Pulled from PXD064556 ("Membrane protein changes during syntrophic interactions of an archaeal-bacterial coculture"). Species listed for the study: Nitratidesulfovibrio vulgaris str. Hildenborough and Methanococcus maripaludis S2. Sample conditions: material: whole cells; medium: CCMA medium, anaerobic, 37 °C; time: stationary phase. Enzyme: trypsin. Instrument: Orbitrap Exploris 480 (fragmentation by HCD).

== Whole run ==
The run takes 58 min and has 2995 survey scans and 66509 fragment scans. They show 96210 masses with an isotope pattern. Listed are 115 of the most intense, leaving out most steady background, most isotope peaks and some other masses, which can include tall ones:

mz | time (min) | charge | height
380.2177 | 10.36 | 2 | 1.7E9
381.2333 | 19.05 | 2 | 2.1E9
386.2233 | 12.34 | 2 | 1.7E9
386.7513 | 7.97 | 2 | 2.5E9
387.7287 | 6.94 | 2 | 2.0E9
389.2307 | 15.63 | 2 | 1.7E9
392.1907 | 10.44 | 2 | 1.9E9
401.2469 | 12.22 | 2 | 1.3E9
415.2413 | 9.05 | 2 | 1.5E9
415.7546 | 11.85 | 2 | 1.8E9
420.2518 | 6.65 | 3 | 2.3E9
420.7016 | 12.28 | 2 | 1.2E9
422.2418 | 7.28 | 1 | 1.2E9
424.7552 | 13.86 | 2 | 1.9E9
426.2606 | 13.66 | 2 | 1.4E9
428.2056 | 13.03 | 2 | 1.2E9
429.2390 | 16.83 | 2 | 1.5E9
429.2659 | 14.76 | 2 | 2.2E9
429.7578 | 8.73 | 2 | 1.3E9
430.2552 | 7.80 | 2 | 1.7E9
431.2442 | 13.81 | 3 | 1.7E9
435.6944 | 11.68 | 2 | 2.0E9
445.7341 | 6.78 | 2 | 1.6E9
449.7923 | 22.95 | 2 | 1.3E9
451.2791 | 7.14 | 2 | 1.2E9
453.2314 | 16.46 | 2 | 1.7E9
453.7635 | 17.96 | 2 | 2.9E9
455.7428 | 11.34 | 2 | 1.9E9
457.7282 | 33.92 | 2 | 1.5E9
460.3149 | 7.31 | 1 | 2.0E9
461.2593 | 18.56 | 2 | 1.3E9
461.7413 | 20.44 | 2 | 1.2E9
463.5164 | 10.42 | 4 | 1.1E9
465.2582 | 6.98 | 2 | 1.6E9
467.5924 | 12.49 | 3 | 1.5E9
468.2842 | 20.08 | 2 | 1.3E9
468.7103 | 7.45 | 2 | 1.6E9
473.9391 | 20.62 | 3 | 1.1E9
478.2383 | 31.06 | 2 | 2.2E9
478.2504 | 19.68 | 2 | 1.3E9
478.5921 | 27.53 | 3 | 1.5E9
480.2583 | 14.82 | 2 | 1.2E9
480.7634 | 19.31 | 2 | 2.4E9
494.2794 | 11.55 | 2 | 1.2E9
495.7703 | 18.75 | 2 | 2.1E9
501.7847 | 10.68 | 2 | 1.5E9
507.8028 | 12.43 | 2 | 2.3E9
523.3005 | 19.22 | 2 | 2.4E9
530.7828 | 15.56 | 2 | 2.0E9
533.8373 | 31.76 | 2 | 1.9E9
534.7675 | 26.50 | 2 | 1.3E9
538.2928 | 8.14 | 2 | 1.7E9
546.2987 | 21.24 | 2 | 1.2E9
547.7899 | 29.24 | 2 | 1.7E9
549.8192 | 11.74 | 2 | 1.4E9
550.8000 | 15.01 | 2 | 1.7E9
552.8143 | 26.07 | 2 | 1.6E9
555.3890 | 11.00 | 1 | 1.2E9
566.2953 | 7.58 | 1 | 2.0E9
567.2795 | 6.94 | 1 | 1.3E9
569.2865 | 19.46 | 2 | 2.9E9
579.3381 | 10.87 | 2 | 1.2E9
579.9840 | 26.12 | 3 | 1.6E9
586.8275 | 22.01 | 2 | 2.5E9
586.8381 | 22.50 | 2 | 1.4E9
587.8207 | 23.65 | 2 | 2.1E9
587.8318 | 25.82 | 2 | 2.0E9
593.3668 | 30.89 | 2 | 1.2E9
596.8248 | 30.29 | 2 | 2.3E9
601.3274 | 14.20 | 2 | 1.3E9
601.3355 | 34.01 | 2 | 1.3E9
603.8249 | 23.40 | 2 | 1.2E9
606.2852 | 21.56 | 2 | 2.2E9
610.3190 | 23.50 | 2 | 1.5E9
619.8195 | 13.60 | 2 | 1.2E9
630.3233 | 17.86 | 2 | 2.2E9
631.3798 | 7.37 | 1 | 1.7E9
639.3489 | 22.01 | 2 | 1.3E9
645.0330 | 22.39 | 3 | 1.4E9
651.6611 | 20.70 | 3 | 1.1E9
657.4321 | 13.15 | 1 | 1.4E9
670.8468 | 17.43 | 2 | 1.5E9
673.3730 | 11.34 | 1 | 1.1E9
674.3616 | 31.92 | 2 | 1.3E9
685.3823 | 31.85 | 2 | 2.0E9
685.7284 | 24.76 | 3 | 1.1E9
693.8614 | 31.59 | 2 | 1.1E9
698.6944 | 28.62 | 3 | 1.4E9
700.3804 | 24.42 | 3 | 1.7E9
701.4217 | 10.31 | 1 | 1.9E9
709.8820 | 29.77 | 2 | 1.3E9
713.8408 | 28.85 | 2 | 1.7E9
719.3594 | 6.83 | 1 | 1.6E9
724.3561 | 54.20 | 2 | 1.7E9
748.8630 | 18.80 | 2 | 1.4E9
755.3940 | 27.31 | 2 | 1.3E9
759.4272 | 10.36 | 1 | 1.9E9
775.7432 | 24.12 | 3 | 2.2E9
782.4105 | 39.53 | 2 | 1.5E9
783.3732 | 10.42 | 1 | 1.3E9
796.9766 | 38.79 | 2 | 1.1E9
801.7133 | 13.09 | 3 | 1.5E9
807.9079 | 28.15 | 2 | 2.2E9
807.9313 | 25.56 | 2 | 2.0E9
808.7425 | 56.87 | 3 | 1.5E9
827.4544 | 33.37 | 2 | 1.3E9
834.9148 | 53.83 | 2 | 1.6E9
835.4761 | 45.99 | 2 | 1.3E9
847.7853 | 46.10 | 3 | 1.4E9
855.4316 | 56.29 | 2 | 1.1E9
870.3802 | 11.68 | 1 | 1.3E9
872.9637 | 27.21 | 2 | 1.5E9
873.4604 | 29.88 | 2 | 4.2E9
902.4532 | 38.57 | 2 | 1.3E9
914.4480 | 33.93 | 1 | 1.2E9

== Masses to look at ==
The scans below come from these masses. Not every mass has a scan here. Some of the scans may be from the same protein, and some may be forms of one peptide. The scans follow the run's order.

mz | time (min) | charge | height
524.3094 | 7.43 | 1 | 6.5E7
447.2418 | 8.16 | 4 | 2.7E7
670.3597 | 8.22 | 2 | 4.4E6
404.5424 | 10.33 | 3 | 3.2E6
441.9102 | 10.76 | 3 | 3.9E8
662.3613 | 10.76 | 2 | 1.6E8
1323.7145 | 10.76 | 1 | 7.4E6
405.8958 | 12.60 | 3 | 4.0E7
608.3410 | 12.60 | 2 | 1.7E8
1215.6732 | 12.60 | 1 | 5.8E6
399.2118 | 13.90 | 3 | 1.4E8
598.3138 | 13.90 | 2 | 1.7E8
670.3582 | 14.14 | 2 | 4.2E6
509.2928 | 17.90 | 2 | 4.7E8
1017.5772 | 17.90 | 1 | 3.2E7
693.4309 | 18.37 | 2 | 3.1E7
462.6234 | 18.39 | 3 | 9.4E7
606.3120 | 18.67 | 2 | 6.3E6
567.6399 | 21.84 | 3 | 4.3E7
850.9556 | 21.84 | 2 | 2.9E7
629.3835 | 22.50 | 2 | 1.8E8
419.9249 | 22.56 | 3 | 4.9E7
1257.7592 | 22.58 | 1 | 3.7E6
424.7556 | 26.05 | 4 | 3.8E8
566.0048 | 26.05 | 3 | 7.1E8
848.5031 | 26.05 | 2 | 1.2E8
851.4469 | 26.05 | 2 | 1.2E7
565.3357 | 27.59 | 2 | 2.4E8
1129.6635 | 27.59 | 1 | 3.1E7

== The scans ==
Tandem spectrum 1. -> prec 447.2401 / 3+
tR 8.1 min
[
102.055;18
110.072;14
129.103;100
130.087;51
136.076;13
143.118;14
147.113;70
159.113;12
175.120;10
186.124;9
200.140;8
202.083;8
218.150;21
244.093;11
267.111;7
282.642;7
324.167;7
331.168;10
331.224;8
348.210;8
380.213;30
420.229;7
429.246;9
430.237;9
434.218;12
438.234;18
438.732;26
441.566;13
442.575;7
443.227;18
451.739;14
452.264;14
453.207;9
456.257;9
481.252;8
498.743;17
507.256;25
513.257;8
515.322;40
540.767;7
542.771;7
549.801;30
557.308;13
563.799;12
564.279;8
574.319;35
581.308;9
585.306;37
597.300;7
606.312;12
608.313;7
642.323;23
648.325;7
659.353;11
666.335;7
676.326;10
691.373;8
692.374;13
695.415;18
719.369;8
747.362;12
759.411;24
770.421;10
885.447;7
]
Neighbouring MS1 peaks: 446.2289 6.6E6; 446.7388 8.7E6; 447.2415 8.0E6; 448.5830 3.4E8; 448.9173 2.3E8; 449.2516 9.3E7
Hits:
#1 KSVHEPM(ox)PTGIK	almost certain, 99%
Peaks accounted for:
- imm. E, 102.055
- imm. H, 110.072
- y1-H2O+, 129.103
- y1-NH3+, 130.087
- y1+, 147.113
- y3++, 159.113
- b5-NH3++, 282.642
- int SVH, 324.167
- b6-NH3++, 331.168
- y7-CH4SO++, 348.210
- y7++, 380.213
- p-NH3+++, 441.566
- b4+, 452.264
- y9++, 513.257
- y5+, 515.322
- b10++, 540.767
- b5-NH3+, 564.279
- b5+, 581.308
- b11++, 597.300
- y11++, 606.312
- y7-CH4SO+, 695.415
- y7+, 759.411

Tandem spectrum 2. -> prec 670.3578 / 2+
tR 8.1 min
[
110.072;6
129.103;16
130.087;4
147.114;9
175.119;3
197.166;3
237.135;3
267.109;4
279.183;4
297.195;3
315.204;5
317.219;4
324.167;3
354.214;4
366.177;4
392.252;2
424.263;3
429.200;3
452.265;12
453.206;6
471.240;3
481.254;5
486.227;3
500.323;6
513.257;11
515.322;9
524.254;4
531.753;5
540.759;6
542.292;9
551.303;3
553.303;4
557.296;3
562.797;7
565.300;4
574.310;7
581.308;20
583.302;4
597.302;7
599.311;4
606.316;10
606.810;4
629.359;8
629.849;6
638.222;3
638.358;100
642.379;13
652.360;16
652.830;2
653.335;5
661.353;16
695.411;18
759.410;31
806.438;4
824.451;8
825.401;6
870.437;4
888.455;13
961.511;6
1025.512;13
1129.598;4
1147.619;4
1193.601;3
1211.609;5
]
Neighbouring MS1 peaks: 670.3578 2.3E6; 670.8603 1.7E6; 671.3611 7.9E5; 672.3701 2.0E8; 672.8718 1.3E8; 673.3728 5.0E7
The same neutral mass as scan 1, in a different charge state and at about the same time. The peaks in common include scan 1's b5+, b10++, b11++, y1+, y5+, y7+, y9++ and y11++.
Hits:
#1 KSVHEPM(ox)PTGIK	almost certain, 99%
Peaks accounted for:
- imm. H, 110.072
- y1-H2O+, 129.103
- y1-NH3+, 130.087
- y1+, 147.114
- int VH, 237.135
- int HE, 267.109
- b3-H2O+, 297.195
- b3+, 315.204
- y3+, 317.219
- int SVH, 324.167
- int VHE, 366.177
- b4+, 452.265
- b8-NH3++, 453.206
- y9++, 513.257
- y5+, 515.322
- b10-H2O++, 531.753
- b10++, 540.759
- y10++, 562.797
- y11-CH4SO++, 574.310
- b5+, 581.308
- b11++, 597.302
- y11++, 606.316
- p-CH4SO++, 638.358
- p-H2O++, 661.353
- y7-CH4SO+, 695.411
- y7+, 759.410
- y8-CH4SO+, 824.451
- b7+, 825.401
- y8-H2O+, 870.437
- y8+, 888.455
- y9-CH4SO+, 961.511
- y9+, 1025.512
- b11-CH4SO+, 1129.598
- y11-CH4SO+, 1147.619
- b11+, 1193.601
- y11+, 1211.609

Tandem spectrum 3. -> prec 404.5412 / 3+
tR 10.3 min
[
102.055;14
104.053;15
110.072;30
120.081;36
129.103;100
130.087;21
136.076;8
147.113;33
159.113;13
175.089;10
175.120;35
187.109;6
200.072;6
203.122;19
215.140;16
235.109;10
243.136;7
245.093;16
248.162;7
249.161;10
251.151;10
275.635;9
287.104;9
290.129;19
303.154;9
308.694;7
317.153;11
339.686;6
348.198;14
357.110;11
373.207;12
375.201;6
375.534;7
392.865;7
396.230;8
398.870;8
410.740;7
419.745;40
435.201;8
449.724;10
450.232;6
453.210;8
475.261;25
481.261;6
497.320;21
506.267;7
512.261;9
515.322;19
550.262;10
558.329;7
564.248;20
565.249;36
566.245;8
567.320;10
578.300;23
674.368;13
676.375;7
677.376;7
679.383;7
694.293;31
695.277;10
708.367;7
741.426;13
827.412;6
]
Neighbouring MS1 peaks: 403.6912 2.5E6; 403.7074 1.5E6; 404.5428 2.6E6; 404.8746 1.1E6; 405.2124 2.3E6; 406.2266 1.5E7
Against scan 1, this peptide measures about 128.10 Da lighter. Recurring here: scan 1's y1+, y3++ and y5+. Moved by the same mass: scan 1's b5+ to 453.210 (b4+ here).
Hits:
#1 SVHEPM(ox)PTGIK	highly likely, 90%
Peaks accounted for:
- imm. E, 102.055
- imm. M, 104.053
- imm. H, 110.072
- y1-H2O+, 129.103
- y1-NH3+, 130.087
- y1+, 147.113
- y3++, 159.113
- b2+, 187.109
- y5-H2O++, 249.161
- b5++, 275.635
- y10+++, 375.534
- p-NH3+++, 398.870
- b4-H2O+, 435.201
- b4+, 453.210
- y5+, 515.322
- b5+, 550.262

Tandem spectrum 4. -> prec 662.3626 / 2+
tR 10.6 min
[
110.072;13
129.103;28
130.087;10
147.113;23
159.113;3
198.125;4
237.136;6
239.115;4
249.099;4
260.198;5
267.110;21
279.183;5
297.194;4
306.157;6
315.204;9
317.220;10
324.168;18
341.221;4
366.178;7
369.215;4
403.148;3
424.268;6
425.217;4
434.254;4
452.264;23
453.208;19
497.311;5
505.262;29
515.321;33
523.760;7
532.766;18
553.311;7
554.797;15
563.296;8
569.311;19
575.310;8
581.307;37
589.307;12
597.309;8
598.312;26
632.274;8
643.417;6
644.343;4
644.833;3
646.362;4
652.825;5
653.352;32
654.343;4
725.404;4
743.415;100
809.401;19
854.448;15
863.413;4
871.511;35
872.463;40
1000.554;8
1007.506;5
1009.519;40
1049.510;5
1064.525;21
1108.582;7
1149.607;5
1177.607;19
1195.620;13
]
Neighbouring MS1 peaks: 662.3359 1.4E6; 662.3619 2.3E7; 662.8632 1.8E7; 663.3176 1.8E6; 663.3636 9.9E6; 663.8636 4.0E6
Relative to scan 1, this peptide measures about 15.99 Da lighter. The peaks in common include scan 1's b4+, b5+, y1+ and y5+. Shifted by that mass, divided by the ion's charge: scan 1's b10++ to 532.766, b11++ to 589.307, y7+ to 743.415, y9++ to 505.262, y11++ to 598.312.
Hits:
#1 KSVHEPMPTGIK	almost certain, 99%
Peaks accounted for:
- imm. H, 110.072
- y1-H2O+, 129.103
- y1-NH3+, 130.087
- y1+, 147.113
- b2-H2O+, 198.125
- int VH, 237.136
- int HE-CO, 239.115
- int HE-H2O, 249.099
- y2+, 260.198
- int HE, 267.110
- b3-H2O+, 297.194
- int SVH-H2O, 306.157
- b3+, 315.204
- y3+, 317.220
- int SVH, 324.168
- int VHE, 366.178
- int PTGI, 369.215
- a4+, 424.268
- b4-H2O+, 434.254
- b4+, 452.264
- int SVHE, 453.208
- y5-H2O+, 497.311
- y9++, 505.262
- y5+, 515.321
- b10-H2O++, 523.760
- b10++, 532.766
- a5+, 553.311
- y10++, 554.797
- b5-H2O+, 563.296
- b5+, 581.307
- b11++, 589.307
- int PMPTGI, 597.309
- y11++, 598.312
- y6+, 646.362
- p-H2O++, 653.352
- y7-H2O+, 725.404
- y7+, 743.415
- b7+, 809.401
- y8-H2O+, 854.448
- y8+, 872.463
- b9+, 1007.506
- y9+, 1009.519
- b10+, 1064.525
- y10+, 1108.582
- a11+, 1149.607
- b11+, 1177.607
- y11+, 1195.620

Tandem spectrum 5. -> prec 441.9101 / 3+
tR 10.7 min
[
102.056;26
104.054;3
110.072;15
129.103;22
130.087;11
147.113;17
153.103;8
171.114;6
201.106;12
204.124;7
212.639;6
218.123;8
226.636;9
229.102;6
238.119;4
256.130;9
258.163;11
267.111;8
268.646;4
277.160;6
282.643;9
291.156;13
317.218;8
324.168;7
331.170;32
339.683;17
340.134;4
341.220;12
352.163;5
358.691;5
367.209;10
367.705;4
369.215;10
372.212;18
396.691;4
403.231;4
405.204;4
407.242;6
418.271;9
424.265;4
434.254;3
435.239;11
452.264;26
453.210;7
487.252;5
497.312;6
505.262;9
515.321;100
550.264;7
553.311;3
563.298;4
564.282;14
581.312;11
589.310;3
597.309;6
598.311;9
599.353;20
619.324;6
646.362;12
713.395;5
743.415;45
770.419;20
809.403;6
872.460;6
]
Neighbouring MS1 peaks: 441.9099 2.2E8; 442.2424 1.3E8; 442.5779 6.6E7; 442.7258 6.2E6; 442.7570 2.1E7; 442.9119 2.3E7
The same neutral mass as scan 4, in a different charge state and at about the same time. Recurring here: scan 4's y1+, y3+, y5+, y6+, y7+, y8+, y9++ and y11++.
Hits:
#1 KSVHEPMPTGIK	almost certain, 99%
Peaks accounted for:
- imm. E, 102.056
- imm. M, 104.054
- imm. H, 110.072
- y1-H2O+, 129.103
- y1-NH3+, 130.087
- y1+, 147.113
- int GI, 171.114
- int PM-CO, 201.106
- b4-NH3++, 218.123
- b4++, 226.636
- int PM, 229.102
- int PTG-H2O, 238.119
- int PTG, 256.130
- y5++, 258.163
- int HE, 267.111
- b5-NH3++, 282.643
- b5++, 291.156
- y3+, 317.218
- int SVH, 324.168
- b6-NH3++, 331.170
- b6++, 339.683
- int PTGI, 369.215
- y7++, 372.212
- b7-NH3++, 396.691
- b7++, 405.204
- y4+, 418.271
- a4+, 424.265
- b4-H2O+, 434.254
- b4-NH3+, 435.239
- b4+, 452.264
- int SVHE, 453.210
- y5-H2O+, 497.312
- y9++, 505.262
- y5+, 515.321
- a5+, 553.311
- b5-H2O+, 563.298
- b5-NH3+, 564.282
- b5+, 581.312
- b11++, 589.310
- int PMPTGI, 597.309
- y11++, 598.311
- y6+, 646.362
- y7+, 743.415
- b7+, 809.403
- y8+, 872.460

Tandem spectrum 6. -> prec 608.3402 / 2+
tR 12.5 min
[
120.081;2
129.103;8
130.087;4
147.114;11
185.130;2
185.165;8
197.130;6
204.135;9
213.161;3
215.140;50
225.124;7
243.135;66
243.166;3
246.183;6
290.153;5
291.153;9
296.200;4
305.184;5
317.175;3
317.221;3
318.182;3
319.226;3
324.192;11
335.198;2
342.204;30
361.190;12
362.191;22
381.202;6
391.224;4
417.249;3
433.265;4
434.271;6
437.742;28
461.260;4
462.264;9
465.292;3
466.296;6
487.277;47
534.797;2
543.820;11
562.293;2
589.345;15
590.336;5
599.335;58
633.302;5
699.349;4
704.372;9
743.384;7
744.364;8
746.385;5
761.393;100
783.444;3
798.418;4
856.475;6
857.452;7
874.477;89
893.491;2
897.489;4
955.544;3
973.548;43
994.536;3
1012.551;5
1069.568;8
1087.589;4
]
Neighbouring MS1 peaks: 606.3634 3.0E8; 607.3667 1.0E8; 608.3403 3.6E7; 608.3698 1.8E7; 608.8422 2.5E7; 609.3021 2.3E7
Hits:
#1 ELVIGDRQTGK	almost certain, 99%
Peaks accounted for:
- y1-H2O+, 129.103
- y1-NH3+, 130.087
- y1+, 147.114
- int LV-CO, 185.165
- y2+, 204.135
- int LV, 213.161
- a2+, 215.140
- b2-H2O+, 225.124
- b2+, 243.135
- y3+, 305.184
- b3-H2O+, 324.192
- b3+, 342.204
- y7++, 381.202
- y8++, 437.742
- y9++, 487.277
- y10++, 543.820
- y5+, 589.345
- p-H2O++, 599.335
- y6+, 704.372
- y7-H2O+, 743.384
- y7-NH3+, 744.364
- y7+, 761.393
- b7+, 783.444
- y8-H2O+, 856.475
- y8-NH3+, 857.452
- y8+, 874.477
- b8-H2O+, 893.491
- y9-H2O+, 955.544
- y9+, 973.548
- b9-H2O+, 994.536
- b9+, 1012.551
- b10+, 1069.568

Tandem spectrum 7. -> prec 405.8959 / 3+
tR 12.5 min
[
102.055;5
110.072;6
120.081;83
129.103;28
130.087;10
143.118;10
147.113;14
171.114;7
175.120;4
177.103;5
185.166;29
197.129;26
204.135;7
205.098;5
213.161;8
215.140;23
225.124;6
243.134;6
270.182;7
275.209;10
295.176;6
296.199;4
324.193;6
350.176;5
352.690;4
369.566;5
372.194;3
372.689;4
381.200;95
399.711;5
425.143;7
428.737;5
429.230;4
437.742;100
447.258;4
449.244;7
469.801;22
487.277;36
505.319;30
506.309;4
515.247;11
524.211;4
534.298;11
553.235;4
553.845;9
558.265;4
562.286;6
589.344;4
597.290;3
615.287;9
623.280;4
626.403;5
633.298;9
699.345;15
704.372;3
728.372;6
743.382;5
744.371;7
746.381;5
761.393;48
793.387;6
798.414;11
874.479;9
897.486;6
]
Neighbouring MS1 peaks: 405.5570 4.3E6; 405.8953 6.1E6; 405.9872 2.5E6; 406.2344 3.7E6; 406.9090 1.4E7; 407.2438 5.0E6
Same neutral mass as scan 6, in a different charge state and at about the same time. Shared peaks include that scan's y2+, y5+, y6+, y7+, y7++, y8+, y8++ and y9++.
Hits:
#1 ELVIGDRQTGK	almost certain, 99%
Peaks accounted for:
- a1+, 102.055
- y1-H2O+, 129.103
- y1-NH3+, 130.087
- int IG-CO, 143.118
- y1+, 147.113
- int IG, 171.114
- int LV-CO, 185.166
- y2+, 204.135
- int LV, 213.161
- a2+, 215.140
- b2-H2O+, 225.124
- b2+, 243.134
- int VIG, 270.182
- y5++, 295.176
- b3-H2O+, 324.193
- y6++, 352.690
- y7-H2O++, 372.194
- y7-NH3++, 372.689
- y7++, 381.200
- y8-H2O++, 428.737
- y8-NH3++, 429.230
- y8++, 437.742
- y9++, 487.277
- y5+, 589.344
- y6+, 704.372
- y7-H2O+, 743.382
- y7-NH3+, 744.371
- y7+, 761.393
- y8+, 874.479

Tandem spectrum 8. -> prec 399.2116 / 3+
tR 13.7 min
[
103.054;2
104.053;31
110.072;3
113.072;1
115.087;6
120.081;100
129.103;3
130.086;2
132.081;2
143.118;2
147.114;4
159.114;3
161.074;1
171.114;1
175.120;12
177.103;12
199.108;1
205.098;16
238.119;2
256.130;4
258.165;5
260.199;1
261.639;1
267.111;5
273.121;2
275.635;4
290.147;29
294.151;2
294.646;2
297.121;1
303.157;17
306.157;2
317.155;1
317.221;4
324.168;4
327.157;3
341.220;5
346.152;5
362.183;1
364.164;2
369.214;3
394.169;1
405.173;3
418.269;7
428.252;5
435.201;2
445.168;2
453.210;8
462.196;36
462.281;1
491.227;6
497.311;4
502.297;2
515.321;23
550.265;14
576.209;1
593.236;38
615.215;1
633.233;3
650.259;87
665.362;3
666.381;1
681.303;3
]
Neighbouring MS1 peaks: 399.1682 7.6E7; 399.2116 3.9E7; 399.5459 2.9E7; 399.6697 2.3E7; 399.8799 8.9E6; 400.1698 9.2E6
Against scan 3, this peptide measures about 15.99 Da lighter. Recurring here: that scan's b4+, b5+, b5++, y1+, y3++ and y5+.
Hits:
#1 SVHEPMPTGIK	almost certain, 99%
Peaks accounted for:
- imm. M, 104.053
- imm. H, 110.072
- y1-H2O+, 129.103
- y1-NH3+, 130.086
- y1+, 147.114
- y3++, 159.114
- int PTG-H2O, 238.119
- int PTG, 256.130
- y5++, 258.165
- y2+, 260.199
- b5++, 275.635
- b3-H2O+, 306.157
- y3+, 317.221
- b3+, 324.168
- int HEP-H2O, 346.152
- int HEP, 364.164
- int PTGI, 369.214
- y4+, 418.269
- b4-H2O+, 435.201
- b4+, 453.210
- y5-H2O+, 497.311
- y5+, 515.321
- b5+, 550.265
- b6+, 681.303
Probable co-eluting peptide: FGMGDDR, 2+, precursor 399.17. Ions: y1+ 175.120, b2+ 205.098, y2+ 290.147, y3+ 405.173, y4+ 462.196, y5+ 593.236, y6+ 650.259

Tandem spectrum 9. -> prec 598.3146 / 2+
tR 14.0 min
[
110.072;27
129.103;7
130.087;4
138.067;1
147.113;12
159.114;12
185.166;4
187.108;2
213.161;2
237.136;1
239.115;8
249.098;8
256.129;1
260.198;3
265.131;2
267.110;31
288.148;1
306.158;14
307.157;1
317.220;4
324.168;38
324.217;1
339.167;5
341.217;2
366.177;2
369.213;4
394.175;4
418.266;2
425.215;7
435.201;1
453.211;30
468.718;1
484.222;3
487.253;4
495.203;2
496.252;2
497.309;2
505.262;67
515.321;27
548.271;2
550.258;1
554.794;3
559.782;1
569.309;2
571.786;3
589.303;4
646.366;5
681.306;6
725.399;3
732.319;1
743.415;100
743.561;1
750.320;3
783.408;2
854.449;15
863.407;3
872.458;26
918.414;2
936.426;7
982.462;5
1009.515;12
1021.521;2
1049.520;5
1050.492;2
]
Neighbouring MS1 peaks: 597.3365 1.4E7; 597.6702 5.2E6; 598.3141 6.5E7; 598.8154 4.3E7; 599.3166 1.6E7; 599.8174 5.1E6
Same neutral mass as scan 8, in a different charge state and at about the same time. Recurring here: that scan's b4+, b5+, b6+, y1+, y2+, y3+, y4+ and y5+.
Hits:
#1 SVHEPMPTGIK	almost certain, 99%
Peaks accounted for:
- imm. H, 110.072
- y1-H2O+, 129.103
- y1-NH3+, 130.087
- y1+, 147.113
- a2+, 159.114
- b2+, 187.108
- int VH, 237.136
- int HE-CO, 239.115
- int HE-H2O, 249.098
- int PTG, 256.129
- y2+, 260.198
- int HE, 267.110
- b3-H2O+, 306.158
- y3+, 317.220
- b3+, 324.168
- int VHE, 366.177
- int PTGI, 369.213
- y4+, 418.266
- a4+, 425.215
- b4-H2O+, 435.201
- b4+, 453.211
- b9++, 468.718
- int PMPTG, 484.222
- int HEPM, 495.203
- y9-H2O++, 496.252
- y5-H2O+, 497.309
- y9++, 505.262
- y5+, 515.321
- b5+, 550.258
- y10++, 554.794
- p-H2O++, 589.303
- y6+, 646.366
- b6+, 681.306
- y7-H2O+, 725.399
- y7+, 743.415
- y8-H2O+, 854.449
- y8+, 872.458
- b9-H2O+, 918.414
- b9+, 936.426
- y9+, 1009.515
- a10+, 1021.521
- b10+, 1049.520

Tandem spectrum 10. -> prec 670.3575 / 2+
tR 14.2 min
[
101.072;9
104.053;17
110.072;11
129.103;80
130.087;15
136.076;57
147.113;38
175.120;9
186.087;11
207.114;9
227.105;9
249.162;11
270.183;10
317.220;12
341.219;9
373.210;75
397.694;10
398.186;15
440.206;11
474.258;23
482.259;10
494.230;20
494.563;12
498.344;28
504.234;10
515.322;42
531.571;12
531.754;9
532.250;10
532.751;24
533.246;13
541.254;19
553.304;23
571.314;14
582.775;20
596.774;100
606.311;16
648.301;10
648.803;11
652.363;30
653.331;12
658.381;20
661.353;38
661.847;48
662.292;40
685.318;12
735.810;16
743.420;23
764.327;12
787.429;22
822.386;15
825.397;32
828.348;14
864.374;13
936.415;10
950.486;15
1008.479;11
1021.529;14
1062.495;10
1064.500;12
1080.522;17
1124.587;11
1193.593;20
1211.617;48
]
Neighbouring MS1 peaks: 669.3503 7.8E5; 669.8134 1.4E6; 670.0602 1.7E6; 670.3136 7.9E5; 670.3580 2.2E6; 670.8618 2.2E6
Same precursor as scan 2, but 6 min later. Shared peaks include that scan's b7+, y1+, y3+, y5+, y11+ and y11++.
Hits:
#1 KSVHEPM(ox)PTGIK	highly likely, 95%
Peaks accounted for:
- imm. M, 104.053
- imm. H, 110.072
- y1-H2O+, 129.103
- y1-NH3+, 130.087
- y1+, 147.113
- y3+, 317.220
- y5+, 515.322
- b10-H2O++, 531.754
- b10-NH3++, 532.250
- y11++, 606.311
- p-H2O++, 661.353
- p-NH3++, 661.847
- b7+, 825.397
- y9-NH3+, 1008.479
- b10+, 1080.522
- y10+, 1124.587
- y11+, 1211.617

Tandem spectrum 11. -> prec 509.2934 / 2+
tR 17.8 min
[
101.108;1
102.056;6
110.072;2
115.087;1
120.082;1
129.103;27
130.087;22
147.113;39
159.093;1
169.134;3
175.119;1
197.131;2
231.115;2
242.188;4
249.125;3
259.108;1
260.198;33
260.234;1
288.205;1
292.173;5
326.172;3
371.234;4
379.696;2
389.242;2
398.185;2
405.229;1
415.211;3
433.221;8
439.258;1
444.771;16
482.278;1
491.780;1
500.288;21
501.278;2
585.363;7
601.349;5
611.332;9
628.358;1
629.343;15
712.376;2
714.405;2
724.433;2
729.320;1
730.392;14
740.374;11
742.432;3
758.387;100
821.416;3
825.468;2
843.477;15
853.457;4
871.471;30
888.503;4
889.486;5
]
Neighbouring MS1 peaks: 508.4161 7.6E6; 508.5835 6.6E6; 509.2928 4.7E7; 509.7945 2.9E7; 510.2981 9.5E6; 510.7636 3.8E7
Hits:
#1 EFRPVELK	almost certain, 99%
Peaks accounted for:
- imm. K, 101.108
- a1+, 102.056
- imm. F, 120.082
- y1-H2O+, 129.103
- y1-NH3+, 130.087
- y1+, 147.113
- int PV-CO, 169.134
- int PV, 197.131
- y2-H2O+, 242.188
- a2+, 249.125
- b2-H2O+, 259.108
- y2+, 260.198
- int PVE, 326.172
- y6++, 371.234
- b6++, 379.696
- y3+, 389.242
- a3+, 405.229
- b3-H2O+, 415.211
- b3+, 433.221
- int PVEL, 439.258
- y7++, 444.771
- p-H2O++, 500.288
- y5+, 585.363
- a5+, 601.349
- b5-H2O+, 611.332
- b5+, 629.343
- y6-NH3+, 724.433
- a6+, 730.392
- b6-H2O+, 740.374
- b6+, 758.387
- a7+, 843.477
- b7-H2O+, 853.457
- b7+, 871.471

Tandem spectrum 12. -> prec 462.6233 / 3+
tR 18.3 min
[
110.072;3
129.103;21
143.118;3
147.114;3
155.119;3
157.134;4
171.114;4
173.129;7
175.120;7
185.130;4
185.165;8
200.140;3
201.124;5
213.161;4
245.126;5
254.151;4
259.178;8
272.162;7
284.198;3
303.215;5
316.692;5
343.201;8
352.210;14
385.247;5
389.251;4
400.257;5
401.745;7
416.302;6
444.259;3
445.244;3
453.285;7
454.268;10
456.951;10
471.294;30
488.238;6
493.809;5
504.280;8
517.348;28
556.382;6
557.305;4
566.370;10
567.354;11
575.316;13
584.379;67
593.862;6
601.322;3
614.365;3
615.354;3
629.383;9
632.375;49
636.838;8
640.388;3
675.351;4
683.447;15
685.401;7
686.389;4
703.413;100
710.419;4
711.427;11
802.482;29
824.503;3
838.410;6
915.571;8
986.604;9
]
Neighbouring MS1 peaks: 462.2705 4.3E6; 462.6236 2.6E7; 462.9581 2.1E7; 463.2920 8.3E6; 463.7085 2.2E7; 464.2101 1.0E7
Hits:
#1 KATVALVADTLRK	almost certain, 99%
Peaks accounted for:
- y1-H2O+, 129.103
- int VA-CO, 143.118
- y1+, 147.114
- int AL-CO, 157.134
- int VA, 171.114
- int TV-CO, 173.129
- int AL, 185.130
- int LV-CO, 185.165
- b2+, 200.140
- int TV, 201.124
- int LV, 213.161
- int ATV-H2O, 254.151
- y4++, 259.178
- int ATV, 272.162
- int VAL, 284.198
- y2+, 303.215
- y5++, 316.692
- y6-H2O++, 343.201
- y6++, 352.210
- int TVAL, 385.247
- b4+, 400.257
- y7++, 401.745
- y3+, 416.302
- b5-H2O+, 453.285
- b5-NH3+, 454.268
- p-NH3+++, 456.951
- b5+, 471.294
- y9++, 493.809
- y4+, 517.348
- a6+, 556.382
- b6-H2O+, 566.370
- b6-NH3+, 567.354
- b6+, 584.379
- y11++, 593.862
- y5-H2O+, 614.365
- y5-NH3+, 615.354
- y12++, 629.383
- y5+, 632.375
- b7+, 683.447
- y6-H2O+, 685.401
- y6-NH3+, 686.389
- y6+, 703.413
- y7+, 802.482
- y8+, 915.571
- y9+, 986.604

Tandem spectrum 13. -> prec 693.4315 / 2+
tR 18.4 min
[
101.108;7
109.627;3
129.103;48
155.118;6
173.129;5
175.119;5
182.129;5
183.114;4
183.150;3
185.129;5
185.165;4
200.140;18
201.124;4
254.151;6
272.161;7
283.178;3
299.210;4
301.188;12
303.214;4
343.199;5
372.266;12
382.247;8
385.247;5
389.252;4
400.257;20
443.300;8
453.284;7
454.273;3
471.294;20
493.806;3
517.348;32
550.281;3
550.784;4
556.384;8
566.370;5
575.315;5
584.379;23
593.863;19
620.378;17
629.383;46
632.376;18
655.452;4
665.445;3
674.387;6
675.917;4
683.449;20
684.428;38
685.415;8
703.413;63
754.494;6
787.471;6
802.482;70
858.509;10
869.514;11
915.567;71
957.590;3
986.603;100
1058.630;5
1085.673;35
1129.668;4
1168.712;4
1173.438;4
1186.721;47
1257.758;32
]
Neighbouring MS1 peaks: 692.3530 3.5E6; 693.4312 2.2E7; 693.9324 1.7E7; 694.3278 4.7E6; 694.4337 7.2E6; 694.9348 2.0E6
Same neutral mass as scan 12, at another charge and at about the same time. The peaks in common include that scan's y5+, y6+, y7+, y8+, y9+, y9++, y11++ and y12++.
Hits:
#1 KATVALVADTLRK	almost certain, 99%
Peaks accounted for:
- a1+, 101.108
- y1-H2O+, 129.103
- int TV-CO, 173.129
- b2-H2O+, 182.129
- b2-NH3+, 183.114
- int AL, 185.129
- b2+, 200.140
- int TV, 201.124
- int ATV-H2O, 254.151
- int ATV, 272.161
- b3-H2O+, 283.178
- b3+, 301.188
- y2+, 303.214
- int ATVA, 343.199
- b4-H2O+, 382.247
- int TVAL, 385.247
- b4+, 400.257
- a5+, 443.300
- b5-H2O+, 453.284
- b5-NH3+, 454.273
- b5+, 471.294
- y9++, 493.806
- y4+, 517.348
- a6+, 556.384
- b6-H2O+, 566.370
- b6+, 584.379
- y11++, 593.863
- b12++, 620.378
- y12++, 629.383
- y5+, 632.376
- a7+, 655.452
- b7+, 683.449
- p-H2O++, 684.428
- y6+, 703.413
- y7+, 802.482
- b9+, 869.514
- y8+, 915.567
- y9+, 986.603
- y10+, 1085.673
- y11-H2O+, 1168.712
- y11+, 1186.721
- y12+, 1257.758

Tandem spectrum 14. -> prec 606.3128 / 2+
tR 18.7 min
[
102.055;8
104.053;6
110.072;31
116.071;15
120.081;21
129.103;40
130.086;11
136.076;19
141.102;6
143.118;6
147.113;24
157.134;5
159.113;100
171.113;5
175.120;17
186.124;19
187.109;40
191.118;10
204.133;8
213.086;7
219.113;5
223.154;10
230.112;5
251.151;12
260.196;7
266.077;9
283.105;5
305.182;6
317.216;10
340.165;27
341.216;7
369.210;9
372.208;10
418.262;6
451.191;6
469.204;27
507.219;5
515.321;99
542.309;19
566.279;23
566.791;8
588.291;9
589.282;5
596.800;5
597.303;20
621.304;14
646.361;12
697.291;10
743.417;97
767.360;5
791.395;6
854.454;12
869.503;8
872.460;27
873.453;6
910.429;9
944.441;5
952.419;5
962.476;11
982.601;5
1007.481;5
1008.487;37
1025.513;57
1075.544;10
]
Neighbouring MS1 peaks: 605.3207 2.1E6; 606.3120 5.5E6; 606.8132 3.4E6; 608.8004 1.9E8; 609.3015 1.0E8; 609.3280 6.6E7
Same neutral mass as scan 3, at another charge, but 8 min later. A modification may sit on another residue here, which would move the fragments between the two sites. Recurring here: that scan's b2+, y1+ and y5+.
Hits:
#1 SVH(ox)EPMPTGIK	almost certain, 99%
Peaks accounted for:
- imm. E, 102.055
- imm. M, 104.053
- imm. H, 110.072
- y1-H2O+, 129.103
- y1-NH3+, 130.086
- int GI-CO, 143.118
- y1+, 147.113
- a2+, 159.113
- int GI, 171.113
- b2+, 187.109
- y2+, 260.196
- int H(ox)E, 283.105
- y3+, 317.216
- b3+, 340.165
- y7++, 372.208
- y4+, 418.262
- b4-H2O+, 451.191
- b4+, 469.204
- y5+, 515.321
- p-H2O++, 597.303
- y6+, 646.361
- b6+, 697.291
- y7+, 743.417
- y8-H2O+, 854.454
- y8+, 872.460
- b9+, 952.419
- y9-H2O+, 1007.481
- y9-NH3+, 1008.487
- y9+, 1025.513

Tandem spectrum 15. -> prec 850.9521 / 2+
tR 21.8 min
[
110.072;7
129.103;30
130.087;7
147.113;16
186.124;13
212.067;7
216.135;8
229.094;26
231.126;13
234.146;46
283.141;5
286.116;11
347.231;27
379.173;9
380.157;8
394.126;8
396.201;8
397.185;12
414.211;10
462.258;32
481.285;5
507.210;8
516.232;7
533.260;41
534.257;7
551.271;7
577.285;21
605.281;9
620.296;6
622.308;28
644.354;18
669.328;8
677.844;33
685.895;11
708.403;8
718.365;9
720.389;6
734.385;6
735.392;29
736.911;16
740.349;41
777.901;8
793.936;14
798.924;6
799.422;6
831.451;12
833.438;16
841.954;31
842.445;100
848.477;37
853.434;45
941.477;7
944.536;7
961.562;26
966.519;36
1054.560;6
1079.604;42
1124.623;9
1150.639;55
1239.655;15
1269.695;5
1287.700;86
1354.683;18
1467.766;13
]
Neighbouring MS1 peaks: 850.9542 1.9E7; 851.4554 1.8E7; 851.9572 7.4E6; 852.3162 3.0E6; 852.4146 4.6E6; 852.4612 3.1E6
Hits:
#1 NNGKHALIIYDDLSK	highly likely, 90%
Peaks accounted for:
- imm. H, 110.072
- y1-H2O+, 129.103
- y1-NH3+, 130.087
- y1+, 147.113
- int GK, 186.124
- b2-NH3+, 212.067
- y2-H2O+, 216.135
- b2+, 229.094
- y2+, 234.146
- b3+, 286.116
- y3+, 347.231
- int YDD, 394.126
- b4-H2O+, 396.201
- b4-NH3+, 397.185
- b4+, 414.211
- y4+, 462.258
- b9++, 481.285
- int IYDD, 507.210
- b5-H2O+, 533.260
- b5+, 551.271
- y5+, 577.285
- b6-NH3+, 605.281
- b6+, 622.308
- y11++, 644.354
- b12-NH3++, 669.328
- b12++, 677.844
- y12++, 708.403
- b7-NH3+, 718.365
- b13++, 734.385
- b7+, 735.392
- y13++, 736.911
- y6+, 740.349
- b14++, 777.901
- y14++, 793.936
- b8-NH3+, 831.451
- p-H2O++, 841.954
- p-NH3++, 842.445
- b8+, 848.477
- y7+, 853.434
- b9-NH3+, 944.536
- b9+, 961.562
- y8+, 966.519
- y9+, 1079.604
- b10+, 1124.623
- y10+, 1150.639
- b11+, 1239.655
- y11-H2O+, 1269.695
- y11+, 1287.700
- b12+, 1354.683
- b13+, 1467.766

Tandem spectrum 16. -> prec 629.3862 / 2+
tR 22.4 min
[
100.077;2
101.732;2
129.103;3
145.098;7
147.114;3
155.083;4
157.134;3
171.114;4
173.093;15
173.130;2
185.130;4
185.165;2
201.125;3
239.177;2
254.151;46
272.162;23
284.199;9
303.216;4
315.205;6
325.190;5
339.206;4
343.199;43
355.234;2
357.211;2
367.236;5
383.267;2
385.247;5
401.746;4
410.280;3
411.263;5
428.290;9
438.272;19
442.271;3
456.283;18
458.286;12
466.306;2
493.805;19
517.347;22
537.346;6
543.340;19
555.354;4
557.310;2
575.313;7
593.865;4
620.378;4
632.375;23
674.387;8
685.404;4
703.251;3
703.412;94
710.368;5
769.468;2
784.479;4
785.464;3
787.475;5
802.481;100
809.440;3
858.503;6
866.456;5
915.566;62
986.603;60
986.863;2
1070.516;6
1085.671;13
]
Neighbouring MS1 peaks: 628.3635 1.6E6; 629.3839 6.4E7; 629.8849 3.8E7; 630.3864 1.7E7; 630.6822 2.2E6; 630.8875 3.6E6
Compared with scan 12, the neutral mass is about 128.09 Da lighter. Shared peaks include scan 12's y5+, y6+, y7+, y7++, y8+, y9+, y9++ and y11++. Moved by the same mass: scan 12's b4+ to 272.162 (b3+ here), b5+ to 343.199 (b4+ here), b6+ to 456.283 (b5+ here), b7+ to 555.354 (b6+ here).
Hits:
#1 ATVALVADTLRK	almost certain, 99%
Peaks accounted for:
- y1-H2O+, 129.103
- a2+, 145.098
- y1+, 147.114
- b2-H2O+, 155.083
- int AL-CO, 157.134
- int VA, 171.114
- b2+, 173.093
- int TV-CO, 173.130
- int AL, 185.130
- int TV, 201.125
- b3-H2O+, 254.151
- b3+, 272.162
- int VAL, 284.199
- y2+, 303.216
- a4+, 315.205
- b4-H2O+, 325.190
- b4+, 343.199
- int ALVA, 355.234
- int VALV, 383.267
- int TVAL, 385.247
- y7++, 401.746
- a5+, 428.290
- b5-H2O+, 438.272
- b5+, 456.283
- y8++, 458.286
- y9++, 493.805
- y4+, 517.347
- b6-H2O+, 537.346
- y10++, 543.340
- b6+, 555.354
- y11++, 593.865
- p-H2O++, 620.378
- y5+, 632.375
- y6-H2O+, 685.404
- y6+, 703.412
- y7+, 802.481
- y8+, 915.566
- y9+, 986.603
- y10+, 1085.671

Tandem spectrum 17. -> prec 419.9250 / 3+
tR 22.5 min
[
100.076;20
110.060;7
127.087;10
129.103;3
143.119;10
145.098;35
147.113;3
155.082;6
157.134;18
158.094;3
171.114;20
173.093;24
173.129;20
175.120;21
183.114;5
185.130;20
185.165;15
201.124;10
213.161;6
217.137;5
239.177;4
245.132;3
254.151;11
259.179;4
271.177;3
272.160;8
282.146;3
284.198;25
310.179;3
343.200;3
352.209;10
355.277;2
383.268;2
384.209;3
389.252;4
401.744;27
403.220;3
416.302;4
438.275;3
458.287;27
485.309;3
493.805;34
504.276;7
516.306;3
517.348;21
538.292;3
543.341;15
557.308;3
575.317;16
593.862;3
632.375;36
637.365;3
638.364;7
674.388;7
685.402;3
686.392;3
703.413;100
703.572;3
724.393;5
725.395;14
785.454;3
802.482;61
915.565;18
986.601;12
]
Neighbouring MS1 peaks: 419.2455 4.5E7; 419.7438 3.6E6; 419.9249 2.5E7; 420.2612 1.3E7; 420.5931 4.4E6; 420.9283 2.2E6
The same neutral mass as scan 16, in a different charge state and at about the same time. Recurring here: scan 16's y7+, y7++, y8+, y8++, y9+, y9++, y10++ and y11++.
Hits:
#1 ATVALVADTLRK	almost certain, 99%
Peaks accounted for:
- y1-H2O+, 129.103
- int VA-CO, 143.119
- a2+, 145.098
- y1+, 147.113
- b2-H2O+, 155.082
- int AL-CO, 157.134
- int VA, 171.114
- b2+, 173.093
- int TV-CO, 173.129
- int TV-H2O, 183.114
- int AL, 185.130
- int LV-CO, 185.165
- int TV, 201.124
- int LV, 213.161
- b3-H2O+, 254.151
- y4++, 259.179
- b3+, 272.160
- int VAL, 284.198
- b4+, 343.200
- y6++, 352.209
- int VALV, 383.268
- y7++, 401.744
- y3+, 416.302
- b5-H2O+, 438.275
- y8++, 458.287
- y9++, 493.805
- y4+, 517.348
- y10++, 543.341
- y11++, 593.862
- y5+, 632.375
- y6-H2O+, 685.402
- y6-NH3+, 686.392
- y6+, 703.413
- y7-NH3+, 785.454
- y7+, 802.482
- y8+, 915.565
- y9+, 986.601

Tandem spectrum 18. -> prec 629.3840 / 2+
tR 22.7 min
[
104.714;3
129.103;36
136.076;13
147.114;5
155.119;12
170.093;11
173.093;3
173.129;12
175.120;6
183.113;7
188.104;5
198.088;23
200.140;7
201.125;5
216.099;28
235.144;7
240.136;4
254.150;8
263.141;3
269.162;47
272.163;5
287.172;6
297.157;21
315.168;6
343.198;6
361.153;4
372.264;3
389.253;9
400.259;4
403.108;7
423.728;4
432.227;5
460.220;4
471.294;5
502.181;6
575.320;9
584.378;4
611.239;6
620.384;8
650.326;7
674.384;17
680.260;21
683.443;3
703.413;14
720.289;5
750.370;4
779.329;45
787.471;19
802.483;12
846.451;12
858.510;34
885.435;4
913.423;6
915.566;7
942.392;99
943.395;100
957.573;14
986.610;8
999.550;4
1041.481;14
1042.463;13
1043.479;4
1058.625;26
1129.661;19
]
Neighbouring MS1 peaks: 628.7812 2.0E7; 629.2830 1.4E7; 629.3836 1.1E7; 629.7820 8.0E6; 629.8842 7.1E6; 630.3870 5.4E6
Compared with scan 12, this peptide measures about 128.09 Da lighter. Shared peaks include that scan's b2+, b4+, b5+, b6+ and b7+. Shifted by that mass: scan 12's y2+ to 175.120 (y1+ here), y4+ to 389.253 (y3+ here), y6+ to 575.320 (y5+ here), y7+ to 674.384 (y6+ here), y8+ to 787.471 (y7+ here).
Hits:
#1 KATVALVADTLR	almost certain, 99%
Peaks accounted for:
- y1+, 175.120
- b2-NH3+, 183.113
- b2+, 200.140
- int ATV-H2O, 254.150
- int ATV, 272.163
- int ATVA, 343.198
- a4+, 372.264
- y3+, 389.253
- b4+, 400.259
- b5+, 471.294
- y5+, 575.320
- b6+, 584.378
- y6+, 674.384
- b7+, 683.443
- y7+, 787.471
- y8+, 858.510
- y9+, 957.573
- y10+, 1058.625
- y11+, 1129.661

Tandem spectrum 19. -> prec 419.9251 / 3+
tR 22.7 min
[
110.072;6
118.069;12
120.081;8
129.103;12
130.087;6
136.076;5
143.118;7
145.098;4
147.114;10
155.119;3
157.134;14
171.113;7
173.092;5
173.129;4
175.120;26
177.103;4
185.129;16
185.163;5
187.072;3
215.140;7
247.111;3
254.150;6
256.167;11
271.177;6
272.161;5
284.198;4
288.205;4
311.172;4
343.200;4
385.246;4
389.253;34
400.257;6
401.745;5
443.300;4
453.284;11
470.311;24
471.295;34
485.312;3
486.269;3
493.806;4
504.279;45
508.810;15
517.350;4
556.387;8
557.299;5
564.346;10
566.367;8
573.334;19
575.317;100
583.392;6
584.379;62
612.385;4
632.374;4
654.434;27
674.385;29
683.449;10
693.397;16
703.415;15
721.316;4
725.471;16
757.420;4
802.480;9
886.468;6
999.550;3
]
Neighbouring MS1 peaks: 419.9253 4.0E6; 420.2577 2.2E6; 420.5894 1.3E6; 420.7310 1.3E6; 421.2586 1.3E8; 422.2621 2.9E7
The same neutral mass as scan 18, at another charge and at about the same time. Shared peaks include scan 18's b4+, b5+, b6+, b7+, y1+, y3+, y5+ and y6+.
Hits:
#1 KATVALVADTLR	almost certain, 99%
Peaks accounted for:
- int VA-CO, 143.118
- int AT-CO, 145.098
- int AL-CO, 157.134
- int VA, 171.113
- int AT, 173.092
- y1+, 175.120
- int AL, 185.129
- int AD, 187.072
- int TL, 215.140
- int ATV-H2O, 254.150
- y2-NH3+, 271.177
- int ATV, 272.161
- int VAL, 284.198
- y2+, 288.205
- int ATVA, 343.200
- int TVAL, 385.246
- y3+, 389.253
- b4+, 400.257
- a5+, 443.300
- b5-H2O+, 453.284
- b5+, 471.295
- y4-H2O+, 486.269
- y4+, 504.279
- a6+, 556.387
- b6-H2O+, 566.367
- y5+, 575.317
- b6+, 584.379
- y6+, 674.385
- b7+, 683.449

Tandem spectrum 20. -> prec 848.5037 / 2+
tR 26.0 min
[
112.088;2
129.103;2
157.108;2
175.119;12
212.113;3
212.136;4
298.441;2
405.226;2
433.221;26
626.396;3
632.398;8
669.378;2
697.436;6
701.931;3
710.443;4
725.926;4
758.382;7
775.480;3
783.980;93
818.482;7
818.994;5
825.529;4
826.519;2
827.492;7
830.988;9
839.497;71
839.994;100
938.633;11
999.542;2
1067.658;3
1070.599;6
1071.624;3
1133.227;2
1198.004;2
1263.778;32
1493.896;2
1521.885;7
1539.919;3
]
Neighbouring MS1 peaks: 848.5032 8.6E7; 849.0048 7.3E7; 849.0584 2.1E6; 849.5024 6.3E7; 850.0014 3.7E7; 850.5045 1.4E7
Against scan 11, the neutral mass is about 678.42 Da heavier. Recurring here: that scan's b3+ and b6+. Shifted by that mass, divided by the ion's charge: that scan's y1+ to 825.529 (y8+ here), y3+ to 1067.658 (y10+ here), y5+ to 1263.778 (y12+ here), y6++ to 710.443 (y13++ here), y7++ to 783.980 (y14++ here).
Hits:
#1 EFRPVELKAPGIIAR	almost certain, 99%
Peaks accounted for:
- imm. R-NH3, 112.088
- y1-H2O+, 157.108
- y1+, 175.119
- a3+, 405.226
- b3+, 433.221
- y6+, 626.396
- y12++, 632.398
- b12++, 669.378
- y7+, 697.436
- y13-NH3++, 701.931
- y13++, 710.443
- b13++, 725.926
- b6+, 758.382
- y14++, 783.980
- y8+, 825.529
- p-H2O++, 839.497
- p-NH3++, 839.994
- y10+, 1067.658
- b9+, 1070.599
- y12+, 1263.778
- b14+, 1521.885

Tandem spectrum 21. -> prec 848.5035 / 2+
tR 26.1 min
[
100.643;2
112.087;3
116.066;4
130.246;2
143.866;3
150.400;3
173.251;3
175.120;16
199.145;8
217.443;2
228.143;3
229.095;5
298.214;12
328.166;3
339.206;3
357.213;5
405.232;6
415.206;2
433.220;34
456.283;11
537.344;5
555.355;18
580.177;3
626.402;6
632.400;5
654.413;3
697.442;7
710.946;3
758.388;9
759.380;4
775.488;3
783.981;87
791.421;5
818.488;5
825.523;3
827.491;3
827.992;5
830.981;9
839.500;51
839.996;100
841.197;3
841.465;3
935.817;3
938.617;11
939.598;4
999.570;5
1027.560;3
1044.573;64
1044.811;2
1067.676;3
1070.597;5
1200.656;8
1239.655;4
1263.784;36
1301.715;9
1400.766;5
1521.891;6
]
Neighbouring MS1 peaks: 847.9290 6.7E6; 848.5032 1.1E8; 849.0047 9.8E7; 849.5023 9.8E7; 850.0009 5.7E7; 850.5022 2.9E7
The same precursor as scan 20 and at about the same time. The peaks in common include scan 20's y1+, y6+, y7+, y8+, y10+, y12+, y12++ and y14++.
Hits:
#1 EFRPVELKAPGIIAR	almost certain, 99%
Peaks accounted for:
- imm. R-NH3, 112.087
- y1+, 175.120
- int APGI, 339.206
- a3+, 405.232
- b3-H2O+, 415.206
- b3+, 433.220
- y6+, 626.402
- y12++, 632.400
- y7+, 697.442
- b6+, 758.388
- y14++, 783.981
- y8+, 825.523
- p-H2O++, 839.500
- p-NH3++, 839.996
- y9+, 938.617
- b8+, 999.570
- y10+, 1067.676
- b9+, 1070.597
- y12+, 1263.784
- b14+, 1521.891
Probable co-eluting peptide: VVVVTGVPGVGGTTVTQK, 2+, precursor 849.50. Ions: b2+ 199.145, b3+ 298.214, b6+ 555.355, y11+ 1044.573, y13+ 1200.656, y14+ 1301.715

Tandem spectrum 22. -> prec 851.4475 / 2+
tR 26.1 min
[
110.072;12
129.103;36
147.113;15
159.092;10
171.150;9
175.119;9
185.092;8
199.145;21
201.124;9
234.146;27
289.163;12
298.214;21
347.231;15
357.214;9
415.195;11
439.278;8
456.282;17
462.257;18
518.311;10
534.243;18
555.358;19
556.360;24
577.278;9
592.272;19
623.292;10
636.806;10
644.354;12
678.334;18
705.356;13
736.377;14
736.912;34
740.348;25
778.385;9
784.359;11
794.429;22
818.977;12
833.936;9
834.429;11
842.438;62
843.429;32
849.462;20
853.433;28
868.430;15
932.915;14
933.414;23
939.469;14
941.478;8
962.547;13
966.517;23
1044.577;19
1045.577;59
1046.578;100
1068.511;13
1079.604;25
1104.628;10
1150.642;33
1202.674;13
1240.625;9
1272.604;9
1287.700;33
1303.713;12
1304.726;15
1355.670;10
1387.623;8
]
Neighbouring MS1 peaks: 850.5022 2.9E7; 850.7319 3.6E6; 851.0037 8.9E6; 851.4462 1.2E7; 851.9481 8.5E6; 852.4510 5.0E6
Relative to scan 15, this peptide measures about 0.99 Da heavier. Recurring here: scan 15's y6+, y7+, y8+, y9+, y10+, y11+, y11++ and y13++. Shifted by that mass: that scan's b4+ to 415.195, b6+ to 623.292, b7+ to 736.377, b8+ to 849.462, b9+ to 962.547.
Hits:
#1 NN(deam)GKHALIIYDDLSK	highly likely, 90%
#2 N(deam)NGKHALIIYDDLSK	less likely, 10%
Peaks accounted for, taking the likeliest candidate:
- imm. H, 110.072
- y1-H2O+, 129.103
- y1+, 147.113
- int LS, 201.124
- y2+, 234.146
- int ALI, 298.214
- y3+, 347.231
- b4+, 415.195
- y4+, 462.257
- b5-H2O+, 534.243
- b6+, 623.292
- y11++, 644.354
- b12++, 678.334
- b7+, 736.377
- y13++, 736.912
- y6+, 740.348
- y14++, 794.429
- p-H2O++, 842.438
- b8+, 849.462
- y7+, 853.433
- b9+, 962.547
- y8+, 966.517
- y9+, 1079.604
- y10+, 1150.642
- y11+, 1287.700
- b12+, 1355.670

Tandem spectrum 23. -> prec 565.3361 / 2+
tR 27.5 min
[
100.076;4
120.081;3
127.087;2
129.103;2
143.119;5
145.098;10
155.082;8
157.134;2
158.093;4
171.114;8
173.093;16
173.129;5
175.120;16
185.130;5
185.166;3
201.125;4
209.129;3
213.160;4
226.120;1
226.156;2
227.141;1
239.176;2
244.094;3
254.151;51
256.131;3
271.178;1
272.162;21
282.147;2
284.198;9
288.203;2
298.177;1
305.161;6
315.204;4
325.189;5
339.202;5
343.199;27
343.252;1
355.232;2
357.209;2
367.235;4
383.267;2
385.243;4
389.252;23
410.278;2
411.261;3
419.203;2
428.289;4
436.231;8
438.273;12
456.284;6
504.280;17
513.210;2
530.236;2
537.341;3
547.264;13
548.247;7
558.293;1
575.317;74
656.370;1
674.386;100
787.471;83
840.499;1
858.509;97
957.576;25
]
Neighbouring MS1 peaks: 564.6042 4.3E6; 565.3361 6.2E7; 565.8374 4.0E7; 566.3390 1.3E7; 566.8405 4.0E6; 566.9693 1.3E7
Against scan 17, the neutral mass is about 128.10 Da lighter. The peaks in common include that scan's b2+, b3+ and b4+. Shifted by that mass: that scan's y3+ to 288.203 (y2+ here), y4+ to 389.252 (y3+ here), y5+ to 504.280 (y4+ here), y6+ to 575.317 (y5+ here), y7+ to 674.386 (y6+ here).
Hits:
#1 ATVALVADTLR	almost certain, 99%
Peaks accounted for:
- int VA-CO, 143.119
- a2+, 145.098
- b2-H2O+, 155.082
- int AL-CO, 157.134
- y1-NH3+, 158.093
- int VA, 171.114
- b2+, 173.093
- int TV-CO, 173.129
- y1+, 175.120
- int AL, 185.130
- int LV-CO, 185.166
- int TV, 201.125
- int LV, 213.160
- b3-H2O+, 254.151
- y2-NH3+, 271.178
- b3+, 272.162
- int VAL, 284.198
- y2+, 288.203
- a4+, 315.204
- b4-H2O+, 325.189
- b4+, 343.199
- int VALV, 383.267
- int TVAL, 385.243
- y3+, 389.252
- a5+, 428.289
- b5-H2O+, 438.273
- b5+, 456.284
- y4+, 504.280
- b6-H2O+, 537.341
- y5-NH3+, 558.293
- y5+, 575.317
- y6-H2O+, 656.370
- y6+, 674.386
- y7+, 787.471
- y8-H2O+, 840.499
- y8+, 858.509
- y9+, 957.576

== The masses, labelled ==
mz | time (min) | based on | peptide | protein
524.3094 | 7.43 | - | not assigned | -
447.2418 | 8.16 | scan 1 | KSVHEPM(ox)PTGIK | atpA
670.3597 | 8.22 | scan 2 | KSVHEPM(ox)PTGIK | atpA
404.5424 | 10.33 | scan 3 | SVHEPM(ox)PTGIK | atpA
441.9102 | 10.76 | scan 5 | KSVHEPMPTGIK | atpA
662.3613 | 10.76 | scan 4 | KSVHEPMPTGIK | atpA
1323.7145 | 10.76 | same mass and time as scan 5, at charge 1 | KSVHEPMPTGIK | atpA
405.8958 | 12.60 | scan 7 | ELVIGDRQTGK | atpA
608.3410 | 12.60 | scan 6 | ELVIGDRQTGK | atpA
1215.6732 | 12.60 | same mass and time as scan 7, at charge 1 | ELVIGDRQTGK | atpA
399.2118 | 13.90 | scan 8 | SVHEPMPTGIK | atpA
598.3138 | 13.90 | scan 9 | SVHEPMPTGIK | atpA
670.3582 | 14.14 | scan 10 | KSVHEPM(ox)PTGIK | atpA
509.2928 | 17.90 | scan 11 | EFRPVELK | atpA
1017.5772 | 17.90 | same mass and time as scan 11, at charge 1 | EFRPVELK | atpA
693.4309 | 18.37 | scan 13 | KATVALVADTLRK | atpA
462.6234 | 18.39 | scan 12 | KATVALVADTLRK | atpA
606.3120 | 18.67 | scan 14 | SVH(ox)EPMPTGIK | atpA
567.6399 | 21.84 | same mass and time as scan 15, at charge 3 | NNGKHALIIYDDLSK | atpA
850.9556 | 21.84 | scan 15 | NNGKHALIIYDDLSK | atpA
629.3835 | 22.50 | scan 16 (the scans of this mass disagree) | ATVALVADTLRK | atpA
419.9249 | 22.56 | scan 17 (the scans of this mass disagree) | ATVALVADTLRK | atpA
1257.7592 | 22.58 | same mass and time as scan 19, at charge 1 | KATVALVADTLR | atpA
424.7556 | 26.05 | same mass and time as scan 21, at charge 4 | EFRPVELKAPGIIAR | atpA
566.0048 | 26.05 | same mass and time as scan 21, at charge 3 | EFRPVELKAPGIIAR | atpA
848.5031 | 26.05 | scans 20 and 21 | EFRPVELKAPGIIAR | atpA
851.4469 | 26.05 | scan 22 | NN(deam)GKHALIIYDDLSK (site uncertain) | atpA
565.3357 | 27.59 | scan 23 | ATVALVADTLR | atpA
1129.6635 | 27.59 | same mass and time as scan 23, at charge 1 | ATVALVADTLR | atpA

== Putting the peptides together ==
- Scans 1, 2, 3, 4, 5, 6, 7, 8, 9, 10, 11, 12, 13, 14, 15, 16, 17, 18, 19, 20, 21, 22 and 23: 10 peptides of ATP synthase subunit alpha (atpA, Q72E02, Nitratidesulfovibrio vulgaris). These scans cover residues 125-151, 165-175, 202-214 and 251-265 of its 502 residues.